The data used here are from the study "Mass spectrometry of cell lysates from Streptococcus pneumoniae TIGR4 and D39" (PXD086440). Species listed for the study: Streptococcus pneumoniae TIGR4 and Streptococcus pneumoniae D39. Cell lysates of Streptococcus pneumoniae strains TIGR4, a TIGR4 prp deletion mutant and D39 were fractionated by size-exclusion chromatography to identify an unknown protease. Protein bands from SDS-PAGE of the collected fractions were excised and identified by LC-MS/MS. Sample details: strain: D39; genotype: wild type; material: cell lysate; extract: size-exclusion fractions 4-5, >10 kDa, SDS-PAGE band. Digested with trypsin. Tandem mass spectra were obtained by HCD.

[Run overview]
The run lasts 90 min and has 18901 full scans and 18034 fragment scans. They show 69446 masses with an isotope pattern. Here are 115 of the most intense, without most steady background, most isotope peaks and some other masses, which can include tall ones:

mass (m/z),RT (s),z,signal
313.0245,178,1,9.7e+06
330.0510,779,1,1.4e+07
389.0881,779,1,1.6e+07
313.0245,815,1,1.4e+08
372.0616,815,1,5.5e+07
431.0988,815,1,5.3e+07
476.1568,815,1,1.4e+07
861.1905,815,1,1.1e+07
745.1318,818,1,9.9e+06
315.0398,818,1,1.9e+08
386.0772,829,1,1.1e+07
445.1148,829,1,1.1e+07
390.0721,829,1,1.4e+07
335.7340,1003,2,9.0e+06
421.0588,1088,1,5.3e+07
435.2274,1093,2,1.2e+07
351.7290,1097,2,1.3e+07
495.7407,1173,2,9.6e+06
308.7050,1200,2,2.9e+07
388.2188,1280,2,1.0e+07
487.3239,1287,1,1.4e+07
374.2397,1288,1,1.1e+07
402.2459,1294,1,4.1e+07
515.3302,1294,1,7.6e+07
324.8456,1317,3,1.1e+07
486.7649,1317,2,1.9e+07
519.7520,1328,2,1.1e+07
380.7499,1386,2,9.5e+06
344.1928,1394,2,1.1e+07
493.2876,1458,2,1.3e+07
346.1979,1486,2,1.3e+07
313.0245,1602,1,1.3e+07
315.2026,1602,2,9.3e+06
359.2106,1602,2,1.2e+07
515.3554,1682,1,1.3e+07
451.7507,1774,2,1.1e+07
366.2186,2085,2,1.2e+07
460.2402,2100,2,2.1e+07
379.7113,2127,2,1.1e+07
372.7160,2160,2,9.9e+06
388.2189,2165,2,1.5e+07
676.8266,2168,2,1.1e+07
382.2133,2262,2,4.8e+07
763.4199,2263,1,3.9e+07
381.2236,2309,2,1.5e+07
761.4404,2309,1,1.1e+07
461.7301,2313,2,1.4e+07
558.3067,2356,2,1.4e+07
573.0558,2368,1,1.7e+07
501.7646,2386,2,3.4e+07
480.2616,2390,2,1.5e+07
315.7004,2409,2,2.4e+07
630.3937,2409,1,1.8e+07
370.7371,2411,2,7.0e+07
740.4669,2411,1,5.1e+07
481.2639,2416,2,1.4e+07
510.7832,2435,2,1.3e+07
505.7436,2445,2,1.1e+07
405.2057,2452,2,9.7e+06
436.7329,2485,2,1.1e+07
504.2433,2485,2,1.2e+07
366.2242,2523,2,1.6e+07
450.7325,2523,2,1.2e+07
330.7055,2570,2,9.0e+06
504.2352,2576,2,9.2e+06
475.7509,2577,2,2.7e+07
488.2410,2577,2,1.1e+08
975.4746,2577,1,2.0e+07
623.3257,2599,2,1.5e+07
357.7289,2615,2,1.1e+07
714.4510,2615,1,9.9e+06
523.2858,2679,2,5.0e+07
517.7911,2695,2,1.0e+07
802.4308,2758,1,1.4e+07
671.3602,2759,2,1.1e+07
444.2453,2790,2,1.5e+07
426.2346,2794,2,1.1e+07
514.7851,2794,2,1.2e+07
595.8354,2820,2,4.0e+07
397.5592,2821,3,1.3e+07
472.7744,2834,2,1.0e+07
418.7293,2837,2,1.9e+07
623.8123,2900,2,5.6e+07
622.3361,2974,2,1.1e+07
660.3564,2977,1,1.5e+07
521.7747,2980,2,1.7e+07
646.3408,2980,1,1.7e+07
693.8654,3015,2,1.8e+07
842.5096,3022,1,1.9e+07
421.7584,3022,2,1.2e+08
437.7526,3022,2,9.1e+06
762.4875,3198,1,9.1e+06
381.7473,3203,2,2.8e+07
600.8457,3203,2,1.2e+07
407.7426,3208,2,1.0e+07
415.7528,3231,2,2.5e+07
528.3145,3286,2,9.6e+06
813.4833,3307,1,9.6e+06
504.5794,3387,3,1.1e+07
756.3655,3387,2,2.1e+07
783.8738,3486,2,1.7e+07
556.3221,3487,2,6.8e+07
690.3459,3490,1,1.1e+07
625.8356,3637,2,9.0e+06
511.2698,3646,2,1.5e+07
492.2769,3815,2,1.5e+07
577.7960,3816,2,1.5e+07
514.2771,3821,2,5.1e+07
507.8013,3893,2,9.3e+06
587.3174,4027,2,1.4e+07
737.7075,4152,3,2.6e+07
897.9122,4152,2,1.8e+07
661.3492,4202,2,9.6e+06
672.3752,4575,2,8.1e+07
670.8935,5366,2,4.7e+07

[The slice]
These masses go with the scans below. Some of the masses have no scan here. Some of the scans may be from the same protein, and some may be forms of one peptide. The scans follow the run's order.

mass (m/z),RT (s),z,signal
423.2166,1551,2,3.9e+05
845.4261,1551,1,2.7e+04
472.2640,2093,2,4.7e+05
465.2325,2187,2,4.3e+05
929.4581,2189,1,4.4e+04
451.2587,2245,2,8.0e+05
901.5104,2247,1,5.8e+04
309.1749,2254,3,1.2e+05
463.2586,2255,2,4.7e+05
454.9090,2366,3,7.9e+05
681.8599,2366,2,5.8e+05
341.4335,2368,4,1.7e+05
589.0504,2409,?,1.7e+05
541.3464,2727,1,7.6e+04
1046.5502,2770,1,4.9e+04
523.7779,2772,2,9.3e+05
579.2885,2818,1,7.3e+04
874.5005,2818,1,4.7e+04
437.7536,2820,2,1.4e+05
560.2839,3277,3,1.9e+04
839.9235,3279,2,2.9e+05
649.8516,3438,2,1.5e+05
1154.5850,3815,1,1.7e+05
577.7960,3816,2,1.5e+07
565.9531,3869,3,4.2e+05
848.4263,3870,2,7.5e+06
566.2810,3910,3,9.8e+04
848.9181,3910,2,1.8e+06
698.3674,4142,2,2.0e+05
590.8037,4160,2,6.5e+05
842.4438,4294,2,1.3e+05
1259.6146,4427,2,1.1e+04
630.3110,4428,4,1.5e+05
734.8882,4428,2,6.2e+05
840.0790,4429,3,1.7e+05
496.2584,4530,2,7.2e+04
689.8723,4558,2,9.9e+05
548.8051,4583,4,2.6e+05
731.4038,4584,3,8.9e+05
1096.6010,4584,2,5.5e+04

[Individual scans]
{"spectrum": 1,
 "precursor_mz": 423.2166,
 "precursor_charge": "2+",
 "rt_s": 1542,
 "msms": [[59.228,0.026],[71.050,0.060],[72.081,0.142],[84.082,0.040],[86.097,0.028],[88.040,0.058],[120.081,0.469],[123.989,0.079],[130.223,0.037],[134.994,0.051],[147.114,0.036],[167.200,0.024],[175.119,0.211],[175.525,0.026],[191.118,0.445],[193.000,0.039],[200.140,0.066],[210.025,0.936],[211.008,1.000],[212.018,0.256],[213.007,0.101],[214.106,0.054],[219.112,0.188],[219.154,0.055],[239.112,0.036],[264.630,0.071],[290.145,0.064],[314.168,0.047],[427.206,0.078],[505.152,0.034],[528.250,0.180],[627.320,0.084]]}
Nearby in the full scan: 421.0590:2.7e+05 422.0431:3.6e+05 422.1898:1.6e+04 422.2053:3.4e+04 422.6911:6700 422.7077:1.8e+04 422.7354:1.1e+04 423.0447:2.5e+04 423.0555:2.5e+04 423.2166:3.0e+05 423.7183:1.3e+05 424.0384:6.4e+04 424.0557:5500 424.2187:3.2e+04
Best match: AFVTHDR [very strong]
Ion assignments:
imm V	72.08
imm D	88.04
imm F	120.08
y1	175.12
a2	191.12
b2	219.11
y4^2+	264.63
y2	290.15
y5^2+	314.17
y3	427.21
y4	528.25
y5	627.32

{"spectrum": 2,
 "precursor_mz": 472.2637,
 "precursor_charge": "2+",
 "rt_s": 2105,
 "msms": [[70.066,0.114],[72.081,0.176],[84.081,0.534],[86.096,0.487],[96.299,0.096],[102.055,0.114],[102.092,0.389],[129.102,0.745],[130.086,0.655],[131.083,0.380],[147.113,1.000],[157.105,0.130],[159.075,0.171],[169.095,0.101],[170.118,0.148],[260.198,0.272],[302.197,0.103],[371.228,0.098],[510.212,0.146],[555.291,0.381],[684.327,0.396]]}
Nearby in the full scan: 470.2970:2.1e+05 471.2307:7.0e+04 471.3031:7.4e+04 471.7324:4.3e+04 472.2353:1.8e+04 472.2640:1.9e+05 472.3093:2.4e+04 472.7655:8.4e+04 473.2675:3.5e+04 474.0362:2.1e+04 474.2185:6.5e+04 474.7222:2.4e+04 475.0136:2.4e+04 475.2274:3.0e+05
Best match: RPVSDELK [strong]
Ion assignments:
imm P	70.07
imm V	72.08
imm K-NH3	84.08
imm L/I	86.10
imm E	102.06
y1-H2O	129.10
y1-NH3	130.09
y1	147.11
y2	260.20
y3-H2O	371.23
b5	555.29
b6	684.33

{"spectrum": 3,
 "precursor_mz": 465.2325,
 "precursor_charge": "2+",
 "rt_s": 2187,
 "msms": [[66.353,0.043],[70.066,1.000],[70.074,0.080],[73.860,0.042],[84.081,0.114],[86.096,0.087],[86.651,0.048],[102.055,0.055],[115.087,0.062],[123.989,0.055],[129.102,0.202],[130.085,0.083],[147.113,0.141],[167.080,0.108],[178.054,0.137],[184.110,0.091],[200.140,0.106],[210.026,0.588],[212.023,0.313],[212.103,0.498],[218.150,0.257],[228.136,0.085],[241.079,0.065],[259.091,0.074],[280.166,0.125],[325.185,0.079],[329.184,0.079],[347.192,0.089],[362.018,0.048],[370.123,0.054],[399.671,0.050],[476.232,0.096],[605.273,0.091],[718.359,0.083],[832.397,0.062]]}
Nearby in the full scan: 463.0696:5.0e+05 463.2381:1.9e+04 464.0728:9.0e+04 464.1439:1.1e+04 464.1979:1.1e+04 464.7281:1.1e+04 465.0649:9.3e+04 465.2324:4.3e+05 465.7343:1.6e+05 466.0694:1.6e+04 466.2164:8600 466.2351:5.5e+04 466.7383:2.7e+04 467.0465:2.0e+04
Best match: PNIEEEAK [very strong]
Ion assignments:
imm P	70.07
imm K-NH3	84.08
imm L/I	86.10
imm E	102.06
y1-H2O	129.10
y1-NH3	130.09
y1	147.11
a2	184.11
y2-H2O	200.14
b2	212.10
y2	218.15
internal-EE-H2O	241.08
internal-EE	259.09
b3	325.19
y3-H2O	329.18
y3	347.19
y4	476.23
y5	605.27
y6	718.36
y7	832.40

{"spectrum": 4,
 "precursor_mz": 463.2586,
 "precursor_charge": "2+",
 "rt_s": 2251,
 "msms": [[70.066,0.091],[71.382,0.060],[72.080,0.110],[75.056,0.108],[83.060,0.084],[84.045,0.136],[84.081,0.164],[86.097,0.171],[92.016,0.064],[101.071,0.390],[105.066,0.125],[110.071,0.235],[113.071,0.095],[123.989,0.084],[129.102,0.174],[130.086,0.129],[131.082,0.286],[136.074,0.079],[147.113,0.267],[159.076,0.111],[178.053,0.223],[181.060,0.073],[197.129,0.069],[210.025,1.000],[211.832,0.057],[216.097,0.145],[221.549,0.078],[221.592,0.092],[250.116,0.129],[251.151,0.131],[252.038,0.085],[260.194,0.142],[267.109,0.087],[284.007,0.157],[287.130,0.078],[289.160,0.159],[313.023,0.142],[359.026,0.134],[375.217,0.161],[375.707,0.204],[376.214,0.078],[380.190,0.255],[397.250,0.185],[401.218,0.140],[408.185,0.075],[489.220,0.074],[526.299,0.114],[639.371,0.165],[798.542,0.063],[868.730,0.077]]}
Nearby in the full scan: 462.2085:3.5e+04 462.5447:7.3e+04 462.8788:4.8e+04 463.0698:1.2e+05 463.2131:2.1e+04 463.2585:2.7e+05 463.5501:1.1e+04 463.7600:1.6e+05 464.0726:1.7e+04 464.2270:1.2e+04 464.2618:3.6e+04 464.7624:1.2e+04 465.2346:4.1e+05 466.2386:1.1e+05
Best match: ASQLEHLK [very strong]
Ion assignments:
imm E-H2O	84.05
imm K-NH3	84.08
imm L/I	86.10
imm Q	101.07
imm H	110.07
y1-H2O	129.10
y1-NH3	130.09
a2	131.08
y1	147.11
b2	159.08
y2	260.19
b3	287.13
y6-H2O^2+	375.22
y6-NH3^2+	375.71
internal-LEH	380.19
y3	397.25
y4	526.30
y5	639.37

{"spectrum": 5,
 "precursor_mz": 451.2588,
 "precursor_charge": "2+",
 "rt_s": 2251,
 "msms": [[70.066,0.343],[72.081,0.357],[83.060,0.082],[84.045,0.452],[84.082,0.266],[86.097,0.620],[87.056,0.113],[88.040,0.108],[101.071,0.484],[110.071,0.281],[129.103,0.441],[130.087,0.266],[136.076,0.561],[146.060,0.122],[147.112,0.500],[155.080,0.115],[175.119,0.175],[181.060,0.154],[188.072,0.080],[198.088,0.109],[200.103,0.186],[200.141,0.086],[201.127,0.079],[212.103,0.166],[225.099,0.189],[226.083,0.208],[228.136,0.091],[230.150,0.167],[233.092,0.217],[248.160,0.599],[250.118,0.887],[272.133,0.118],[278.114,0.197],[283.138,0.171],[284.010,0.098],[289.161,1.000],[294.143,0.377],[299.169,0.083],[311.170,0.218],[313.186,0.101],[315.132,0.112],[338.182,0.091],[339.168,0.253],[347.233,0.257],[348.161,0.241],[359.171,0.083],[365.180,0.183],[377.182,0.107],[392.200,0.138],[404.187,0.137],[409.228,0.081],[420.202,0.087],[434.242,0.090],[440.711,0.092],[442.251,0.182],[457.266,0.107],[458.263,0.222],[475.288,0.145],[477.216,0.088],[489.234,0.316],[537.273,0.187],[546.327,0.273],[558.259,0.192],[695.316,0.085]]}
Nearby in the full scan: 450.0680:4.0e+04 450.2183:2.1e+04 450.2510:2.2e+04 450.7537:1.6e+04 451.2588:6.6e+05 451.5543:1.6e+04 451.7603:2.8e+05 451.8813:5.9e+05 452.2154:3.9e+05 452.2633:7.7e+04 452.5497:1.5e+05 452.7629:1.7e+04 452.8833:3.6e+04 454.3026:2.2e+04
Best match: QNLAQVTK [very strong]
Ion assignments:
imm V	72.08
imm Q-NH3	84.05
imm K-NH3	84.08
imm L/I	86.10
imm N	87.06
a1	101.07
y1-H2O	129.10
y1-NH3	130.09
y1	147.11
b2-H2O	225.10
b2-NH3	226.08
y2-H2O	230.15
y2	248.16
internal-NLA	299.17
internal-LAQ	313.19
b3-H2O	338.18
b3-NH3	339.17
y3	347.23
parent-H2O^2+	442.25
y4-NH3	458.26
y4	475.29
b5-H2O	537.27
y5	546.33

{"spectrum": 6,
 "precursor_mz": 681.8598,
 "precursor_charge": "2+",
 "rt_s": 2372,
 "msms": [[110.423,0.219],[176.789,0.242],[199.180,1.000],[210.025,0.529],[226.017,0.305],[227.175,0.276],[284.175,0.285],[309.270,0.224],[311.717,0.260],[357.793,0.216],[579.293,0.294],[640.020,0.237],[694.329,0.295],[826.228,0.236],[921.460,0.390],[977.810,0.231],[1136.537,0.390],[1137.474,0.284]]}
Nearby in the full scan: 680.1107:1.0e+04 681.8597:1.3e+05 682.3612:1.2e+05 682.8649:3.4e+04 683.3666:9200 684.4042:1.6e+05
Best match: IISQNLDSHAHK [strong]
Ion assignments:
a2	199.18
b2	227.18
y2	284.18
y5	579.29
y6	694.33
y8	921.46
y10	1136.54

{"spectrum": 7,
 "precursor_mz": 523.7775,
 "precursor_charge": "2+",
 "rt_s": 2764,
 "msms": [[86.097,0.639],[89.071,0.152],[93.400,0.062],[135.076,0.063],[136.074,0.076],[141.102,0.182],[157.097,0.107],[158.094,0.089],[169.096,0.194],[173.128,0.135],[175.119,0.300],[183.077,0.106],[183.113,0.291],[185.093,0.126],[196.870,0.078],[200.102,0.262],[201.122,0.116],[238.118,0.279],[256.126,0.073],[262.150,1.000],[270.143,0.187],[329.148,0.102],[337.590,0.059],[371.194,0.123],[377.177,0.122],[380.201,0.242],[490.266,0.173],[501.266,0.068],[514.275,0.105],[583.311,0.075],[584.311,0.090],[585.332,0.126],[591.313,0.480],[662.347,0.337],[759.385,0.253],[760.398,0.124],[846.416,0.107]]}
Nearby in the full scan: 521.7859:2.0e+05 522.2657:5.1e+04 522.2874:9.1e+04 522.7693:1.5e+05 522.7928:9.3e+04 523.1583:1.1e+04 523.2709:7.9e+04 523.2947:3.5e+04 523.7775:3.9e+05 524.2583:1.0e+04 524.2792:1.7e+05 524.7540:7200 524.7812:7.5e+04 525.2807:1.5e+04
Best match: EVNLTIDSR [very strong]
Ion assignments:
imm L/I	86.10
y1-NH3	158.09
y1	175.12
a2	201.12
y2	262.15
y3	377.18
y4	490.27
y5	591.31

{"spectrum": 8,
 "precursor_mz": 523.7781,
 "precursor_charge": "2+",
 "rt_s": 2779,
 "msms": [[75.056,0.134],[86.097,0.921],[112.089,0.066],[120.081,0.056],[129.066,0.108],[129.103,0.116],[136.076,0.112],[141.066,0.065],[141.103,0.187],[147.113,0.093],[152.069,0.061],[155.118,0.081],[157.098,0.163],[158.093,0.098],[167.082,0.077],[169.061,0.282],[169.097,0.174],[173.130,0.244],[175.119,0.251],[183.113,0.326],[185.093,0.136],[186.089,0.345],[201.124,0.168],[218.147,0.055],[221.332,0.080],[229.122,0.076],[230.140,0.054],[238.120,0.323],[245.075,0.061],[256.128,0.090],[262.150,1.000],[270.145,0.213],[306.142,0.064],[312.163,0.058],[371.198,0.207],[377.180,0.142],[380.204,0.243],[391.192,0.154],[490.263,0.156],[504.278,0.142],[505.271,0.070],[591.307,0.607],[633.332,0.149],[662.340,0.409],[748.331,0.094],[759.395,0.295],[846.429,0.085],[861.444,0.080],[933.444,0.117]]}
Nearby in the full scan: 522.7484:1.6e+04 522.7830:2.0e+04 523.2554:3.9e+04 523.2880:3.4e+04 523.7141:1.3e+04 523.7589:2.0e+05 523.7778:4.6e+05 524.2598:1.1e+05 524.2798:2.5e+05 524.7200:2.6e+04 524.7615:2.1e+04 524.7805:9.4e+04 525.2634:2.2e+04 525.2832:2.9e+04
The same precursor as scan 7 and at about the same time. The peaks in common include scan 7's y1, y2, y3, y4 and y5.
Best match: EVNLTIDSR [very strong]
Ion assignments:
imm L/I	86.10
y1-NH3	158.09
y1	175.12
a2	201.12
b2	229.12
y2	262.15
y3	377.18
y4	490.26
y5	591.31

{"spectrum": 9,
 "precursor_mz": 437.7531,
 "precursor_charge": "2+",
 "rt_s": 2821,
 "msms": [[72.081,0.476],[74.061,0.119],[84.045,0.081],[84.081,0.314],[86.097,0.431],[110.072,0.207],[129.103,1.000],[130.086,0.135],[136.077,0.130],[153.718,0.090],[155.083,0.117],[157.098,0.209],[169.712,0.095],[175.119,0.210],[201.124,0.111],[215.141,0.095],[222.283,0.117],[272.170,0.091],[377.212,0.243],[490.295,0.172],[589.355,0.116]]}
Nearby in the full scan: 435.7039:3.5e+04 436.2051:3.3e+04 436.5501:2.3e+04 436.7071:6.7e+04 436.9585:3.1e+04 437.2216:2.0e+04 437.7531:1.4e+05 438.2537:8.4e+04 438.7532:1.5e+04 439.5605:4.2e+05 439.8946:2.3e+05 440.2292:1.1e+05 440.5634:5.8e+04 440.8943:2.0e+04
Best match: GVEVLTTR [very strong]
Ion assignments:
imm V	72.08
imm T	74.06
imm E-H2O	84.05
imm L/I	86.10
a2	129.10
b2	157.10
y1	175.12
y3	377.21
y4	490.30
y5	589.36

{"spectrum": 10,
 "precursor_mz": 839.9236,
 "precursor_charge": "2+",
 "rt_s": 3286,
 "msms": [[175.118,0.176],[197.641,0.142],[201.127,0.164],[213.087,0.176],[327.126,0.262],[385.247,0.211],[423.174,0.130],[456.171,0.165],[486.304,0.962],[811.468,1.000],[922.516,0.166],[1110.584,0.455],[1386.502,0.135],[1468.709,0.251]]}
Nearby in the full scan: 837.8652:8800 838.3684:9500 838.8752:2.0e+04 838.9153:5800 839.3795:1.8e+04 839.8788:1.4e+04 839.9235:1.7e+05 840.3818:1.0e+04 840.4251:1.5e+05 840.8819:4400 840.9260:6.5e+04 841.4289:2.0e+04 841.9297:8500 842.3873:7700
Best match: IPDNEGNQPIDTPIR [strong]
Ion assignments:
y1	175.12
internal-PD	213.09
internal-PDNE	456.17
y4	486.30
y7	811.47
y8-NH3	922.52
y10	1110.58
y13	1468.71

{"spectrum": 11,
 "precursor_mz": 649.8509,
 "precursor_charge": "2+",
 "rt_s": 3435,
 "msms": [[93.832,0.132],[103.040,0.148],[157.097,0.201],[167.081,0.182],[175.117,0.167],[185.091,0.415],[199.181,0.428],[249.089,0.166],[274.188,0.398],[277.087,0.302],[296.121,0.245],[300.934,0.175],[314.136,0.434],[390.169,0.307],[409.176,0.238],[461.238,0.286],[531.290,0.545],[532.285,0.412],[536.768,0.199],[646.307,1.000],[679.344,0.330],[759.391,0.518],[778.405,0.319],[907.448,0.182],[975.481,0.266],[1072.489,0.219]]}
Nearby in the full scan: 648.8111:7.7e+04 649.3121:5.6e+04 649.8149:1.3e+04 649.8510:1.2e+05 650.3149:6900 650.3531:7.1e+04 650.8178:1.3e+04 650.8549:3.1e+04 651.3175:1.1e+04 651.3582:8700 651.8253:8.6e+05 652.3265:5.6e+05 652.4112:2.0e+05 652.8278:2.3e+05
Best match: LLPSEIN[Deamidated]GAEVR [very strong]
Ion assignments:
internal-PS-CO	157.10
internal-PS-H2O	167.08
y1	175.12
internal-PS	185.09
a2	199.18
y2	274.19
internal-PSE	314.14
y5	531.29
y10^2+	536.77
y6	646.31
y7	759.39
y9	975.48

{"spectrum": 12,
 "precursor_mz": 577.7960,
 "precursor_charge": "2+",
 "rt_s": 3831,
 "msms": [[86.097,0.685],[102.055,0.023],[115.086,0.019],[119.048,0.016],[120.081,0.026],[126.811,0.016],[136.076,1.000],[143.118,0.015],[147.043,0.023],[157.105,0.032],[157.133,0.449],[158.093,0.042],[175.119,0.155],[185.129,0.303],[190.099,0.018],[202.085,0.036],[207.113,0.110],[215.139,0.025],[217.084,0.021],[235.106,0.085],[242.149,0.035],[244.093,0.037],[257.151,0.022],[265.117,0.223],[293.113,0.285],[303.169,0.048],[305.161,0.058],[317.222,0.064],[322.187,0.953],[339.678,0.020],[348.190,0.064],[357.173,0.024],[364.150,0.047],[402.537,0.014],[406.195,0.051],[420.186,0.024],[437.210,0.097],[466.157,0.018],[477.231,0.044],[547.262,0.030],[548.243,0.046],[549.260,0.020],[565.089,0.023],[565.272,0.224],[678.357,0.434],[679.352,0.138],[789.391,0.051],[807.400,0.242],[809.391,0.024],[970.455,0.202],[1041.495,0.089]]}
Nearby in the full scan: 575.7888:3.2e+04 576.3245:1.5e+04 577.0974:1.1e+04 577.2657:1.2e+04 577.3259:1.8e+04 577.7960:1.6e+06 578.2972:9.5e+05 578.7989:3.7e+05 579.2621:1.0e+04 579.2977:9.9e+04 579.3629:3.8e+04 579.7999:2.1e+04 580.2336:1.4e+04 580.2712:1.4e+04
Best match: LAYEIQDFR [very strong]
Ion assignments:
imm L/I	86.10
imm E	102.06
imm F	120.08
imm Y	136.08
a2	157.13
y1-NH3	158.09
y1	175.12
b2	185.13
internal-AY-CO	207.11
internal-AY	235.11
internal-IQ	242.15
internal-QD	244.09
internal-YE-CO	265.12
internal-YE	293.11
y2-NH3	305.16
y2	322.19
y5^2+	339.68
b3	348.19
internal-IQD	357.17
internal-AYE	364.15
internal-YEI	406.20
y3-NH3	420.19
y3	437.21
b4	477.23
y4-H2O	547.26
y4-NH3	548.24
y4	565.27
y5	678.36
y6-H2O	789.39
y6	807.40
y7	970.46
y8	1041.50

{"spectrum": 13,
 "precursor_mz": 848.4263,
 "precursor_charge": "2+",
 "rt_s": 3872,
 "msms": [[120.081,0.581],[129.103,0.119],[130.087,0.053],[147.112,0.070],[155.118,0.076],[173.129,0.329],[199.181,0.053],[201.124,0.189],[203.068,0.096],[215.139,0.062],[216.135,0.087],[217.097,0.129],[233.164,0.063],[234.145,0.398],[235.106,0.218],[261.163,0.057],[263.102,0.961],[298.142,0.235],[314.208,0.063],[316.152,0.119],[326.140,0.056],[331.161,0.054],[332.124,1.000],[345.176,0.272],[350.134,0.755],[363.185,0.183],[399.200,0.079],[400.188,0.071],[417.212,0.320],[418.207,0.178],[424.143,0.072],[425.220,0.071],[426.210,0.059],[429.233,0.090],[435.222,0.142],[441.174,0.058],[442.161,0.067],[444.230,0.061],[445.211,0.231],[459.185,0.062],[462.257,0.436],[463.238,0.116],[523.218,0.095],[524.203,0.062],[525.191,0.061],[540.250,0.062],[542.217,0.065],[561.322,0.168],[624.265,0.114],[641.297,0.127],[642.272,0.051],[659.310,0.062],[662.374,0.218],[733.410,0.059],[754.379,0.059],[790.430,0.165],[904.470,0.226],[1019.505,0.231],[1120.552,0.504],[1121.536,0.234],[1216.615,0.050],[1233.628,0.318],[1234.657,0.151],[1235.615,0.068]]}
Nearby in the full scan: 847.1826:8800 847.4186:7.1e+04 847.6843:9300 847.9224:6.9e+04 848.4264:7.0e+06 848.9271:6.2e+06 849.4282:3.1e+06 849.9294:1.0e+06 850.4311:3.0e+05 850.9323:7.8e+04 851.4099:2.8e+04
Best match: FDSILTDNGATVVESK [very strong]
Ion assignments:
imm F	120.08
y1-H2O	129.10
y1-NH3	130.09
y1	147.11
internal-SI-CO	173.13
internal-SI	201.12
internal-DS	203.07
internal-LT	215.14
y2-H2O	216.14
y2	234.15
a2	235.11
b2	263.10
internal-DSI-H2O	298.14
internal-SIL	314.21
internal-DSI	316.15
b3-H2O	332.12
y3-H2O	345.18
b3	350.13
y3	363.19
internal-DSIL	429.23
y9-NH3^2+	444.23
b4-H2O	445.21
y4	462.26
y5	561.32
y6	662.37
y7	733.41
y8	790.43
y9	904.47
y10	1019.51
y11	1120.55
y12-NH3	1216.62
y12	1233.63

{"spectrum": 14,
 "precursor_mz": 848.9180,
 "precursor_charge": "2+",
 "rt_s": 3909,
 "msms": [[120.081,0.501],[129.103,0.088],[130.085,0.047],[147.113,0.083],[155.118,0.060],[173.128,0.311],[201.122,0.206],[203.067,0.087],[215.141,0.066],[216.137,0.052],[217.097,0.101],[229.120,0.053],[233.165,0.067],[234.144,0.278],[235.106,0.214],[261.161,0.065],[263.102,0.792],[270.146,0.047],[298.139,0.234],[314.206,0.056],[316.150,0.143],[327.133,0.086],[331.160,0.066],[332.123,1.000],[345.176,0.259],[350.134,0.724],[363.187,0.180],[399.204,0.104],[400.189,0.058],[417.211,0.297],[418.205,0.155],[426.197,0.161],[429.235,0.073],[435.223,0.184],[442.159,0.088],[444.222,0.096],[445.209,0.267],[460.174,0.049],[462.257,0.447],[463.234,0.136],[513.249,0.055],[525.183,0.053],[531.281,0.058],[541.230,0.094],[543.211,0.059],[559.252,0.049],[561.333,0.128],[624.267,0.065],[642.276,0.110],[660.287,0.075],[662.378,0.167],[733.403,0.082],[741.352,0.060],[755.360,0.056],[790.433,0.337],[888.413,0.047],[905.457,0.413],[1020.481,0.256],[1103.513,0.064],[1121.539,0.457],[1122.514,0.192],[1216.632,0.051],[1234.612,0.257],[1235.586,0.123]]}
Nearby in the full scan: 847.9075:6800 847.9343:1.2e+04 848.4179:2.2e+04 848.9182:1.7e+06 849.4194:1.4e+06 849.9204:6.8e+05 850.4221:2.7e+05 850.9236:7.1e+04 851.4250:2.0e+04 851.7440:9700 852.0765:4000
Compared with scan 13, this peptide measures about 0.98 Da heavier. Recurring here: scan 13's y1, y2, y3, y4, y5, y6, y7 and y8. Shifted by that mass: scan 13's y9 to 905.46, y10 to 1020.48, y11 to 1121.54, y12 to 1234.61.
Best match: FDSILTDN[Deamidated]GATVVESK [very strong]
Ion assignments:
imm F	120.08
y1-H2O	129.10
y1-NH3	130.09
y1	147.11
internal-SI-CO	173.13
internal-SI	201.12
internal-DS	203.07
internal-LT	215.14
y2-H2O	216.14
internal-VE	229.12
y2	234.14
a2	235.11
b2	263.10
internal-DSI-H2O	298.14
internal-SIL	314.21
internal-DSI	316.15
b3-H2O	332.12
y3-H2O	345.18
b3	350.13
y3	363.19
internal-DSIL	429.24
y9-H2O^2+	444.22
b4-H2O	445.21
y4	462.26
y5	561.33
y6	662.38
y7	733.40
y8	790.43
y9	905.46
y10	1020.48
y11-H2O	1103.51
y11	1121.54
y12	1234.61
b12	1235.59

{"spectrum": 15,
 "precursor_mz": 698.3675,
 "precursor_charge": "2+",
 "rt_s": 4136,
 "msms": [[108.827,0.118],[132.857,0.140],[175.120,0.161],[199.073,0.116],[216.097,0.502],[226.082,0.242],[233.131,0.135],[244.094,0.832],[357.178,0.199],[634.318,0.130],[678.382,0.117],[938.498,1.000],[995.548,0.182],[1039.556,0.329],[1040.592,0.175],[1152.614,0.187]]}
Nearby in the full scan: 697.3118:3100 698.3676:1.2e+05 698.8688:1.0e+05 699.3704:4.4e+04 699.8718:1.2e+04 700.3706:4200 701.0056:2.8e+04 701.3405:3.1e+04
Best match: NEITPYLYNIR [very strong]
Ion assignments:
y1	175.12
a2	216.10
b2-H2O	226.08
b2	244.09
b3	357.18
y5	678.38
y7	938.50
y8	1039.56

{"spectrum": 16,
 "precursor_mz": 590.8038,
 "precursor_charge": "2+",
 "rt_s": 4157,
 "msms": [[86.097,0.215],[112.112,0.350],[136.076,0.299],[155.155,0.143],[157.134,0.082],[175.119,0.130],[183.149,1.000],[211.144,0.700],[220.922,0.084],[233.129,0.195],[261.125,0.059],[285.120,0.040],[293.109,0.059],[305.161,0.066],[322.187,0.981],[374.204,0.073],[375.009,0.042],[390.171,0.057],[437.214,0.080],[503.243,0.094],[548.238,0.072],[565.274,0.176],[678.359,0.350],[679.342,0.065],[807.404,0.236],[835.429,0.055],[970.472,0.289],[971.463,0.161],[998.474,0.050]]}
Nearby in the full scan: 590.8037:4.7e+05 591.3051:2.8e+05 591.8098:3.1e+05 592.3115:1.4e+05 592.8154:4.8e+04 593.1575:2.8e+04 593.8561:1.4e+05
Relative to scan 12, this peptide measures about 26.02 Da heavier. Recurring here: scan 12's y1, y2, y3, y4, y5, y6 and y7. Shifted by that mass: scan 12's b2 to 211.14, b3 to 374.20, b4 to 503.24.
Best match: [Delta:H(2)C(2)]-LAYEIQDFR [strong]
Ion assignments:
imm L/I	86.10
a1	112.11
imm Y	136.08
y1	175.12
a2	183.15
b2	211.14
y2-NH3	305.16
y2	322.19
b3	374.20
y3	437.21
b4	503.24
y4	565.27
y5	678.36
y6	807.40
y7	970.47

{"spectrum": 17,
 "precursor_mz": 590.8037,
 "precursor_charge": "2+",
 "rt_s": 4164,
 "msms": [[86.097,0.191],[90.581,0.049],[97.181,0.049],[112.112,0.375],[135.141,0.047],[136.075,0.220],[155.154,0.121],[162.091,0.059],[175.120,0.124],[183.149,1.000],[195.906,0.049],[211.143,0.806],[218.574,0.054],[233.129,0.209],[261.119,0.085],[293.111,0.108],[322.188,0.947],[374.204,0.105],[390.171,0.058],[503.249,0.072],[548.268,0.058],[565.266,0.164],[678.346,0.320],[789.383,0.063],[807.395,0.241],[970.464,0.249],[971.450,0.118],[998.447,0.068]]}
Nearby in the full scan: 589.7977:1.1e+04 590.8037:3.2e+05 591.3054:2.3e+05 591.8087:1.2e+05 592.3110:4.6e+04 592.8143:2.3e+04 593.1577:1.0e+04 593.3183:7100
Same precursor as scan 16 and at about the same time. Shared peaks include that scan's b3, b4, y1, y2, y4, y5, y6 and y7.
Best match: [Delta:H(2)C(2)]-LAYEIQDFR [strong]
Ion assignments:
imm L/I	86.10
a1	112.11
imm Y	136.08
y1	175.12
a2	183.15
b2	211.14
internal-YE	293.11
y2	322.19
b3	374.20
b4	503.25
y4	565.27
y5	678.35
y6-H2O	789.38
y6	807.40
y7	970.46

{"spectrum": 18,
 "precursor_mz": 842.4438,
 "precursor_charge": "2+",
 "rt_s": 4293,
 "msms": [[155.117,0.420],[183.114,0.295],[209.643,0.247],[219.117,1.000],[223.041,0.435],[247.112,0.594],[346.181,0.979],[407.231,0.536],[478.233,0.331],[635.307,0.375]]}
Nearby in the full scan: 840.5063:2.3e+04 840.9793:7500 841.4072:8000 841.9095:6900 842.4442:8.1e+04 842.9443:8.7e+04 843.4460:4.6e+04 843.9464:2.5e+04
Best match: M[Oxidation]VVISNYLINNPYK [strong]
Ion assignments:
b2-CH4SO	183.11
a2	219.12
b2	247.11
b3	346.18
y3	407.23
internal-ISNY	478.23
y5	635.31

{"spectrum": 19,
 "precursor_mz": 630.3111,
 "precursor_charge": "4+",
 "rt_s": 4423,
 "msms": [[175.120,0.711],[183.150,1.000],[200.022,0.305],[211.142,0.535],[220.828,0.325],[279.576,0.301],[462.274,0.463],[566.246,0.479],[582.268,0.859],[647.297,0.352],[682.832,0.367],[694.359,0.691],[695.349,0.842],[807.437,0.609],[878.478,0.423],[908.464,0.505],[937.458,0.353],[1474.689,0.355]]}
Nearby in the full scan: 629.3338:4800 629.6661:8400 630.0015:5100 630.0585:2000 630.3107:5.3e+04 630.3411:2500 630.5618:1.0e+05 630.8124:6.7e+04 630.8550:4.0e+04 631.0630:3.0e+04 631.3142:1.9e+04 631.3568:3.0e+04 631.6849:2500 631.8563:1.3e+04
Best match: EGLYHIVNVEANDDAALKEFDR [strong]
Ion assignments:
y1	175.12
y4	566.25
b5-H2O	582.27
y11^2+	647.30
y12^2+	682.83
y5	694.36
b6-H2O	695.35
y6	807.44
y7	878.48
b8-H2O	908.46

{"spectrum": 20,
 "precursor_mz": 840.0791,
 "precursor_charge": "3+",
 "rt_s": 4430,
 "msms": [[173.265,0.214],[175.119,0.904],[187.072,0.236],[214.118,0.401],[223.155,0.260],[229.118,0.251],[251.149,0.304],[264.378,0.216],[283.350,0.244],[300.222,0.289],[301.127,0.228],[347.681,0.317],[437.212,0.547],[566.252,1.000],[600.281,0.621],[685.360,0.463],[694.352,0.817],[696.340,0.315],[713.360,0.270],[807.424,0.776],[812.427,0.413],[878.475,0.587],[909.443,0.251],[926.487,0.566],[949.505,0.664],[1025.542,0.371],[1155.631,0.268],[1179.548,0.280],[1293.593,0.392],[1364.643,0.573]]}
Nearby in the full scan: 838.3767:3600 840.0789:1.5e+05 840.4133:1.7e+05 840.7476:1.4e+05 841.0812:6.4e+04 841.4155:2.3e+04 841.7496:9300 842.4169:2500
The same neutral mass as scan 19, at another charge and at about the same time. Recurring here: that scan's y1, y4, y5, y6 and y7.
Best match: EGLYHIVNVEANDDAALKEFDR [very strong]
Ion assignments:
y1	175.12
b2	187.07
internal-VN	214.12
internal-HI-CO	223.16
internal-VE	229.12
internal-HI	251.15
internal-YH	301.13
y5^2+	347.68
y3	437.21
y4	566.25
b5	600.28
y5	694.35
b6	713.36
y6	807.42
b7	812.43
y7	878.48
b8-NH3	909.44
b8	926.49
y8	949.51
b9	1025.54
y10	1179.55
y11	1293.59
y12	1364.64

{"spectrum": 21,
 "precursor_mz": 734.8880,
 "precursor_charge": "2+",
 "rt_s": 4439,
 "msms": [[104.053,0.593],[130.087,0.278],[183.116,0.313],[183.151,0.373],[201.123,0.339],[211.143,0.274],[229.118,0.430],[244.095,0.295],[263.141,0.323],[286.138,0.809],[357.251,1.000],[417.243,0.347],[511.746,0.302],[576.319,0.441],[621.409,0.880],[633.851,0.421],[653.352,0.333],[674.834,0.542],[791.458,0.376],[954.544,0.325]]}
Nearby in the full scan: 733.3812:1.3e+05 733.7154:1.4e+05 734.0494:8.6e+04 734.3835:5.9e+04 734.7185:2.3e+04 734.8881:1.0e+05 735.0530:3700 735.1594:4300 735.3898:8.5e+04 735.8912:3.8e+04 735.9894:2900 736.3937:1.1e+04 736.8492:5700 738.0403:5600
Best match: IDGASAYFSSLPIK [strong]
Ion assignments:
y1-NH3	130.09
a2	201.12
b2	229.12
internal-DGA	244.10
b3	286.14
y3	357.25
y7	791.46
y8	954.54

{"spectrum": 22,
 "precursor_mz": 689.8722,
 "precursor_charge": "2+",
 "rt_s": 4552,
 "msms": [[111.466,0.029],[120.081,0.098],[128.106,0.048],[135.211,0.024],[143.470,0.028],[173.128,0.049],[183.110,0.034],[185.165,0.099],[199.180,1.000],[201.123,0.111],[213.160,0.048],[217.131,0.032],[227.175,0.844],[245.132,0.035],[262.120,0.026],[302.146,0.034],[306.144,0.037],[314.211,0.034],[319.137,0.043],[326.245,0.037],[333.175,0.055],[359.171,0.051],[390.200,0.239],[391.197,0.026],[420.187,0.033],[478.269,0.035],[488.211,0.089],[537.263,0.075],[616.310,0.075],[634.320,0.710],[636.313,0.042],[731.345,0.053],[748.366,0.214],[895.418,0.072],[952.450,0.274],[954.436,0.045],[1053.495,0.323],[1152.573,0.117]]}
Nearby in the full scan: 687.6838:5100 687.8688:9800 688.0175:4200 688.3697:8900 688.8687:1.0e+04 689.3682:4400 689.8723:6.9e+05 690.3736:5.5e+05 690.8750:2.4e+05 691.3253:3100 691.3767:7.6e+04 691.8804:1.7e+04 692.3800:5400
Best match: ILVTGFNPFGGEK [very strong]
Ion assignments:
imm F	120.08
internal-VT-CO	173.13
internal-LV-CO	185.17
a2	199.18
internal-VT	201.12
internal-LV	213.16
b2	227.18
internal-FN	262.12
internal-TGF	306.14
internal-GFN	319.14
b3	326.25
y3	333.18
internal-FNP	359.17
y4	390.20
internal-TGFN	420.19
internal-PFGGE	488.21
y5	537.26
y6-H2O	616.31
y6	634.32
y7-NH3	731.35
y7	748.37
y8	895.42
y9	952.45
y10	1053.50
y11	1152.57

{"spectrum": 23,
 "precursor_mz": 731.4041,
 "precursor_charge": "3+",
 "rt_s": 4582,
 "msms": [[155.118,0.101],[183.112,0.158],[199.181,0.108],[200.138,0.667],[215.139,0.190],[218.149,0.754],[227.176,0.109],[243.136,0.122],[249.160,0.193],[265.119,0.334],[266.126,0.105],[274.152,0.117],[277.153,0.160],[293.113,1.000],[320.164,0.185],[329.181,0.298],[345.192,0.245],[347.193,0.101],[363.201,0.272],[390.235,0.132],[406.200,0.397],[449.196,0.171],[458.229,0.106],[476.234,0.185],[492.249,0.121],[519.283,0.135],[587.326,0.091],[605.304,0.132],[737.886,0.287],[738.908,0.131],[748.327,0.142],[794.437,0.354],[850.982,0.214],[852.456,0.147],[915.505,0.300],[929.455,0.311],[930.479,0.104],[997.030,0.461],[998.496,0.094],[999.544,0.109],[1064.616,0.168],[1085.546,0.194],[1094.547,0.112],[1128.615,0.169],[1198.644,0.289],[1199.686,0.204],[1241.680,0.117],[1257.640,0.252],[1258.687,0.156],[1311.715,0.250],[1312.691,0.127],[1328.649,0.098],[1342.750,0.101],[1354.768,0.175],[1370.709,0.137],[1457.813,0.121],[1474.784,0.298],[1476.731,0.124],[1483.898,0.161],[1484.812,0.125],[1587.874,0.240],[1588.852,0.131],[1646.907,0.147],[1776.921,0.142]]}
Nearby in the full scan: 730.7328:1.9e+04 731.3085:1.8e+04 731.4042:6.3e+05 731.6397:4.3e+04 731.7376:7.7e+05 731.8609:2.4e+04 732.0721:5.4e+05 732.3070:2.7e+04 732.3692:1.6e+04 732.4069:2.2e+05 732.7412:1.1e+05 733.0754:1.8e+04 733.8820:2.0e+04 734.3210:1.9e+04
Against scan 3, the neutral mass is about 1262.74 Da heavier. Recurring here: scan 3's y2, y3 and y4.
Best match: AKYEILYIIRPNIEEEAK [very strong]
Ion assignments:
b2-NH3	183.11
internal-IL-CO	199.18
b2	200.14
y2	218.15
internal-IL	227.18
internal-LY-CO	249.16
internal-YE-CO	265.12
internal-LY	277.15
internal-YE	293.11
y3-H2O	329.18
b3-H2O	345.19
y3	347.19
b3	363.20
internal-ILY	390.24
y4-H2O	458.23
y4	476.23
b4	492.25
internal-YEIL	519.28
b5-H2O	587.33
y12^2+	737.89
y13^2+	794.44
y14^2+	850.98
y15^2+	915.51
y8	929.46
y16^2+	997.03
y9	1085.55
y10	1198.64
y11	1311.72
b12-NH3	1457.81
y12	1474.78
y13	1587.87

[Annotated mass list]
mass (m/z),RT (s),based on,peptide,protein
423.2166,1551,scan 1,AFVTHDR,Phosphate-specific transport system accessory protein PhoU (A0A0H2ZMB2)
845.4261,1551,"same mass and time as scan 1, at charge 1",AFVTHDR,Phosphate-specific transport system accessory protein PhoU (A0A0H2ZMB2)
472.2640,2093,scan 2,RPVSDELK,SP-0191-like C-terminal domain-containing protein (A0A0H2UNC7)
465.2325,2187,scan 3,PNIEEEAK,rpsF
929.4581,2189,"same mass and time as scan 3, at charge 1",PNIEEEAK,rpsF
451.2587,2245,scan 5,QNLAQVTK,ATP-cone domain-containing protein (A0A0H2ZMP4)
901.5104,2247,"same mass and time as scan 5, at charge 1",QNLAQVTK,ATP-cone domain-containing protein (A0A0H2ZMP4)
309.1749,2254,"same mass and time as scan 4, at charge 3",ASQLEHLK,SP-0191-like C-terminal domain-containing protein (A0A0H2UNC7)
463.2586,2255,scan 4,ASQLEHLK,SP-0191-like C-terminal domain-containing protein (A0A0H2UNC7)
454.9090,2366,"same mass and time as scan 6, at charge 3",IISQNLDSHAHK,atpF
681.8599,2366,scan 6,IISQNLDSHAHK,atpF
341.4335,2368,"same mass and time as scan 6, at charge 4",IISQNLDSHAHK,atpF
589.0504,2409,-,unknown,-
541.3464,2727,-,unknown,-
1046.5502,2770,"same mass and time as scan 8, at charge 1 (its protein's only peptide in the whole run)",EVNLTIDSR,Putative histidine kinase (A0A4J1TC21) (rests on one peptide)
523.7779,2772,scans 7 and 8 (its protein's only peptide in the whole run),EVNLTIDSR,Putative histidine kinase (A0A4J1TC21) (rests on one peptide)
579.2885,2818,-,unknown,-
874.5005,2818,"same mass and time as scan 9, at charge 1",GVEVLTTR,tmk
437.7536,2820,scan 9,GVEVLTTR,tmk
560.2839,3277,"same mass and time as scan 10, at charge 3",IPDNEGNQPIDTPIR,pcp
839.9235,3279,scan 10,IPDNEGNQPIDTPIR,pcp
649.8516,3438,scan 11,LLPSEIN[Deamidated]GAEVR,pcp
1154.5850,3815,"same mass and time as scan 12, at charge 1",LAYEIQDFR,rpsF
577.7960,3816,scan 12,LAYEIQDFR,rpsF
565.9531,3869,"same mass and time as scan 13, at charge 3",FDSILTDNGATVVESK,rpsF
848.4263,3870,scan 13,FDSILTDNGATVVESK,rpsF
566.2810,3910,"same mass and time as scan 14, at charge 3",FDSILTDN[Deamidated]GATVVESK,rpsF
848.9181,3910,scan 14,FDSILTDN[Deamidated]GATVVESK,rpsF
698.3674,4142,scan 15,NEITPYLYNIR,Peptidyl-prolyl cis-trans isomerase (A0A0H2UPH6)
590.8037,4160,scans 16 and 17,[Delta:H(2)C(2)]-LAYEIQDFR,rpsF
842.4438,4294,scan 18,M[Oxidation]VVISNYLINNPYK,purR
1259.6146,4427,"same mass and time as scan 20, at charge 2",EGLYHIVNVEANDDAALKEFDR,rpsF
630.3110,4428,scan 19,EGLYHIVNVEANDDAALKEFDR,rpsF
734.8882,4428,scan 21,IDGASAYFSSLPIK,pcp
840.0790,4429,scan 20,EGLYHIVNVEANDDAALKEFDR,rpsF
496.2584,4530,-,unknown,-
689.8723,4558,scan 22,ILVTGFNPFGGEK,pcp
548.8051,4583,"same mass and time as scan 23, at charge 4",AKYEILYIIRPNIEEEAK,rpsF
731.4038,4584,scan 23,AKYEILYIIRPNIEEEAK,rpsF
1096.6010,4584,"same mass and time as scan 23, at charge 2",AKYEILYIIRPNIEEEAK,rpsF

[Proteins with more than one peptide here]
- Scans 2 and 4: 2 peptides of SP-0191-like C-terminal domain-containing protein (SP_0191, A0A0H2UNC7). These scans cover residues 86-93 and 155-162 of its 189 residues.
- Scans 3, 12, 13, 14, 16, 17, 19, 20 and 23: 5 peptides of Small ribosomal subunit protein bS6 (rpsF, Q04JK8). These scans cover residues 2-19, 26-41 and 48-78 of its 96 residues.
- Scans 10, 11, 21 and 22: 4 peptides of Pyrrolidone-carboxylate peptidase (pcp, Q04L55). These scans cover residues 3-15, 25-36 and 89-117 of its 214 residues.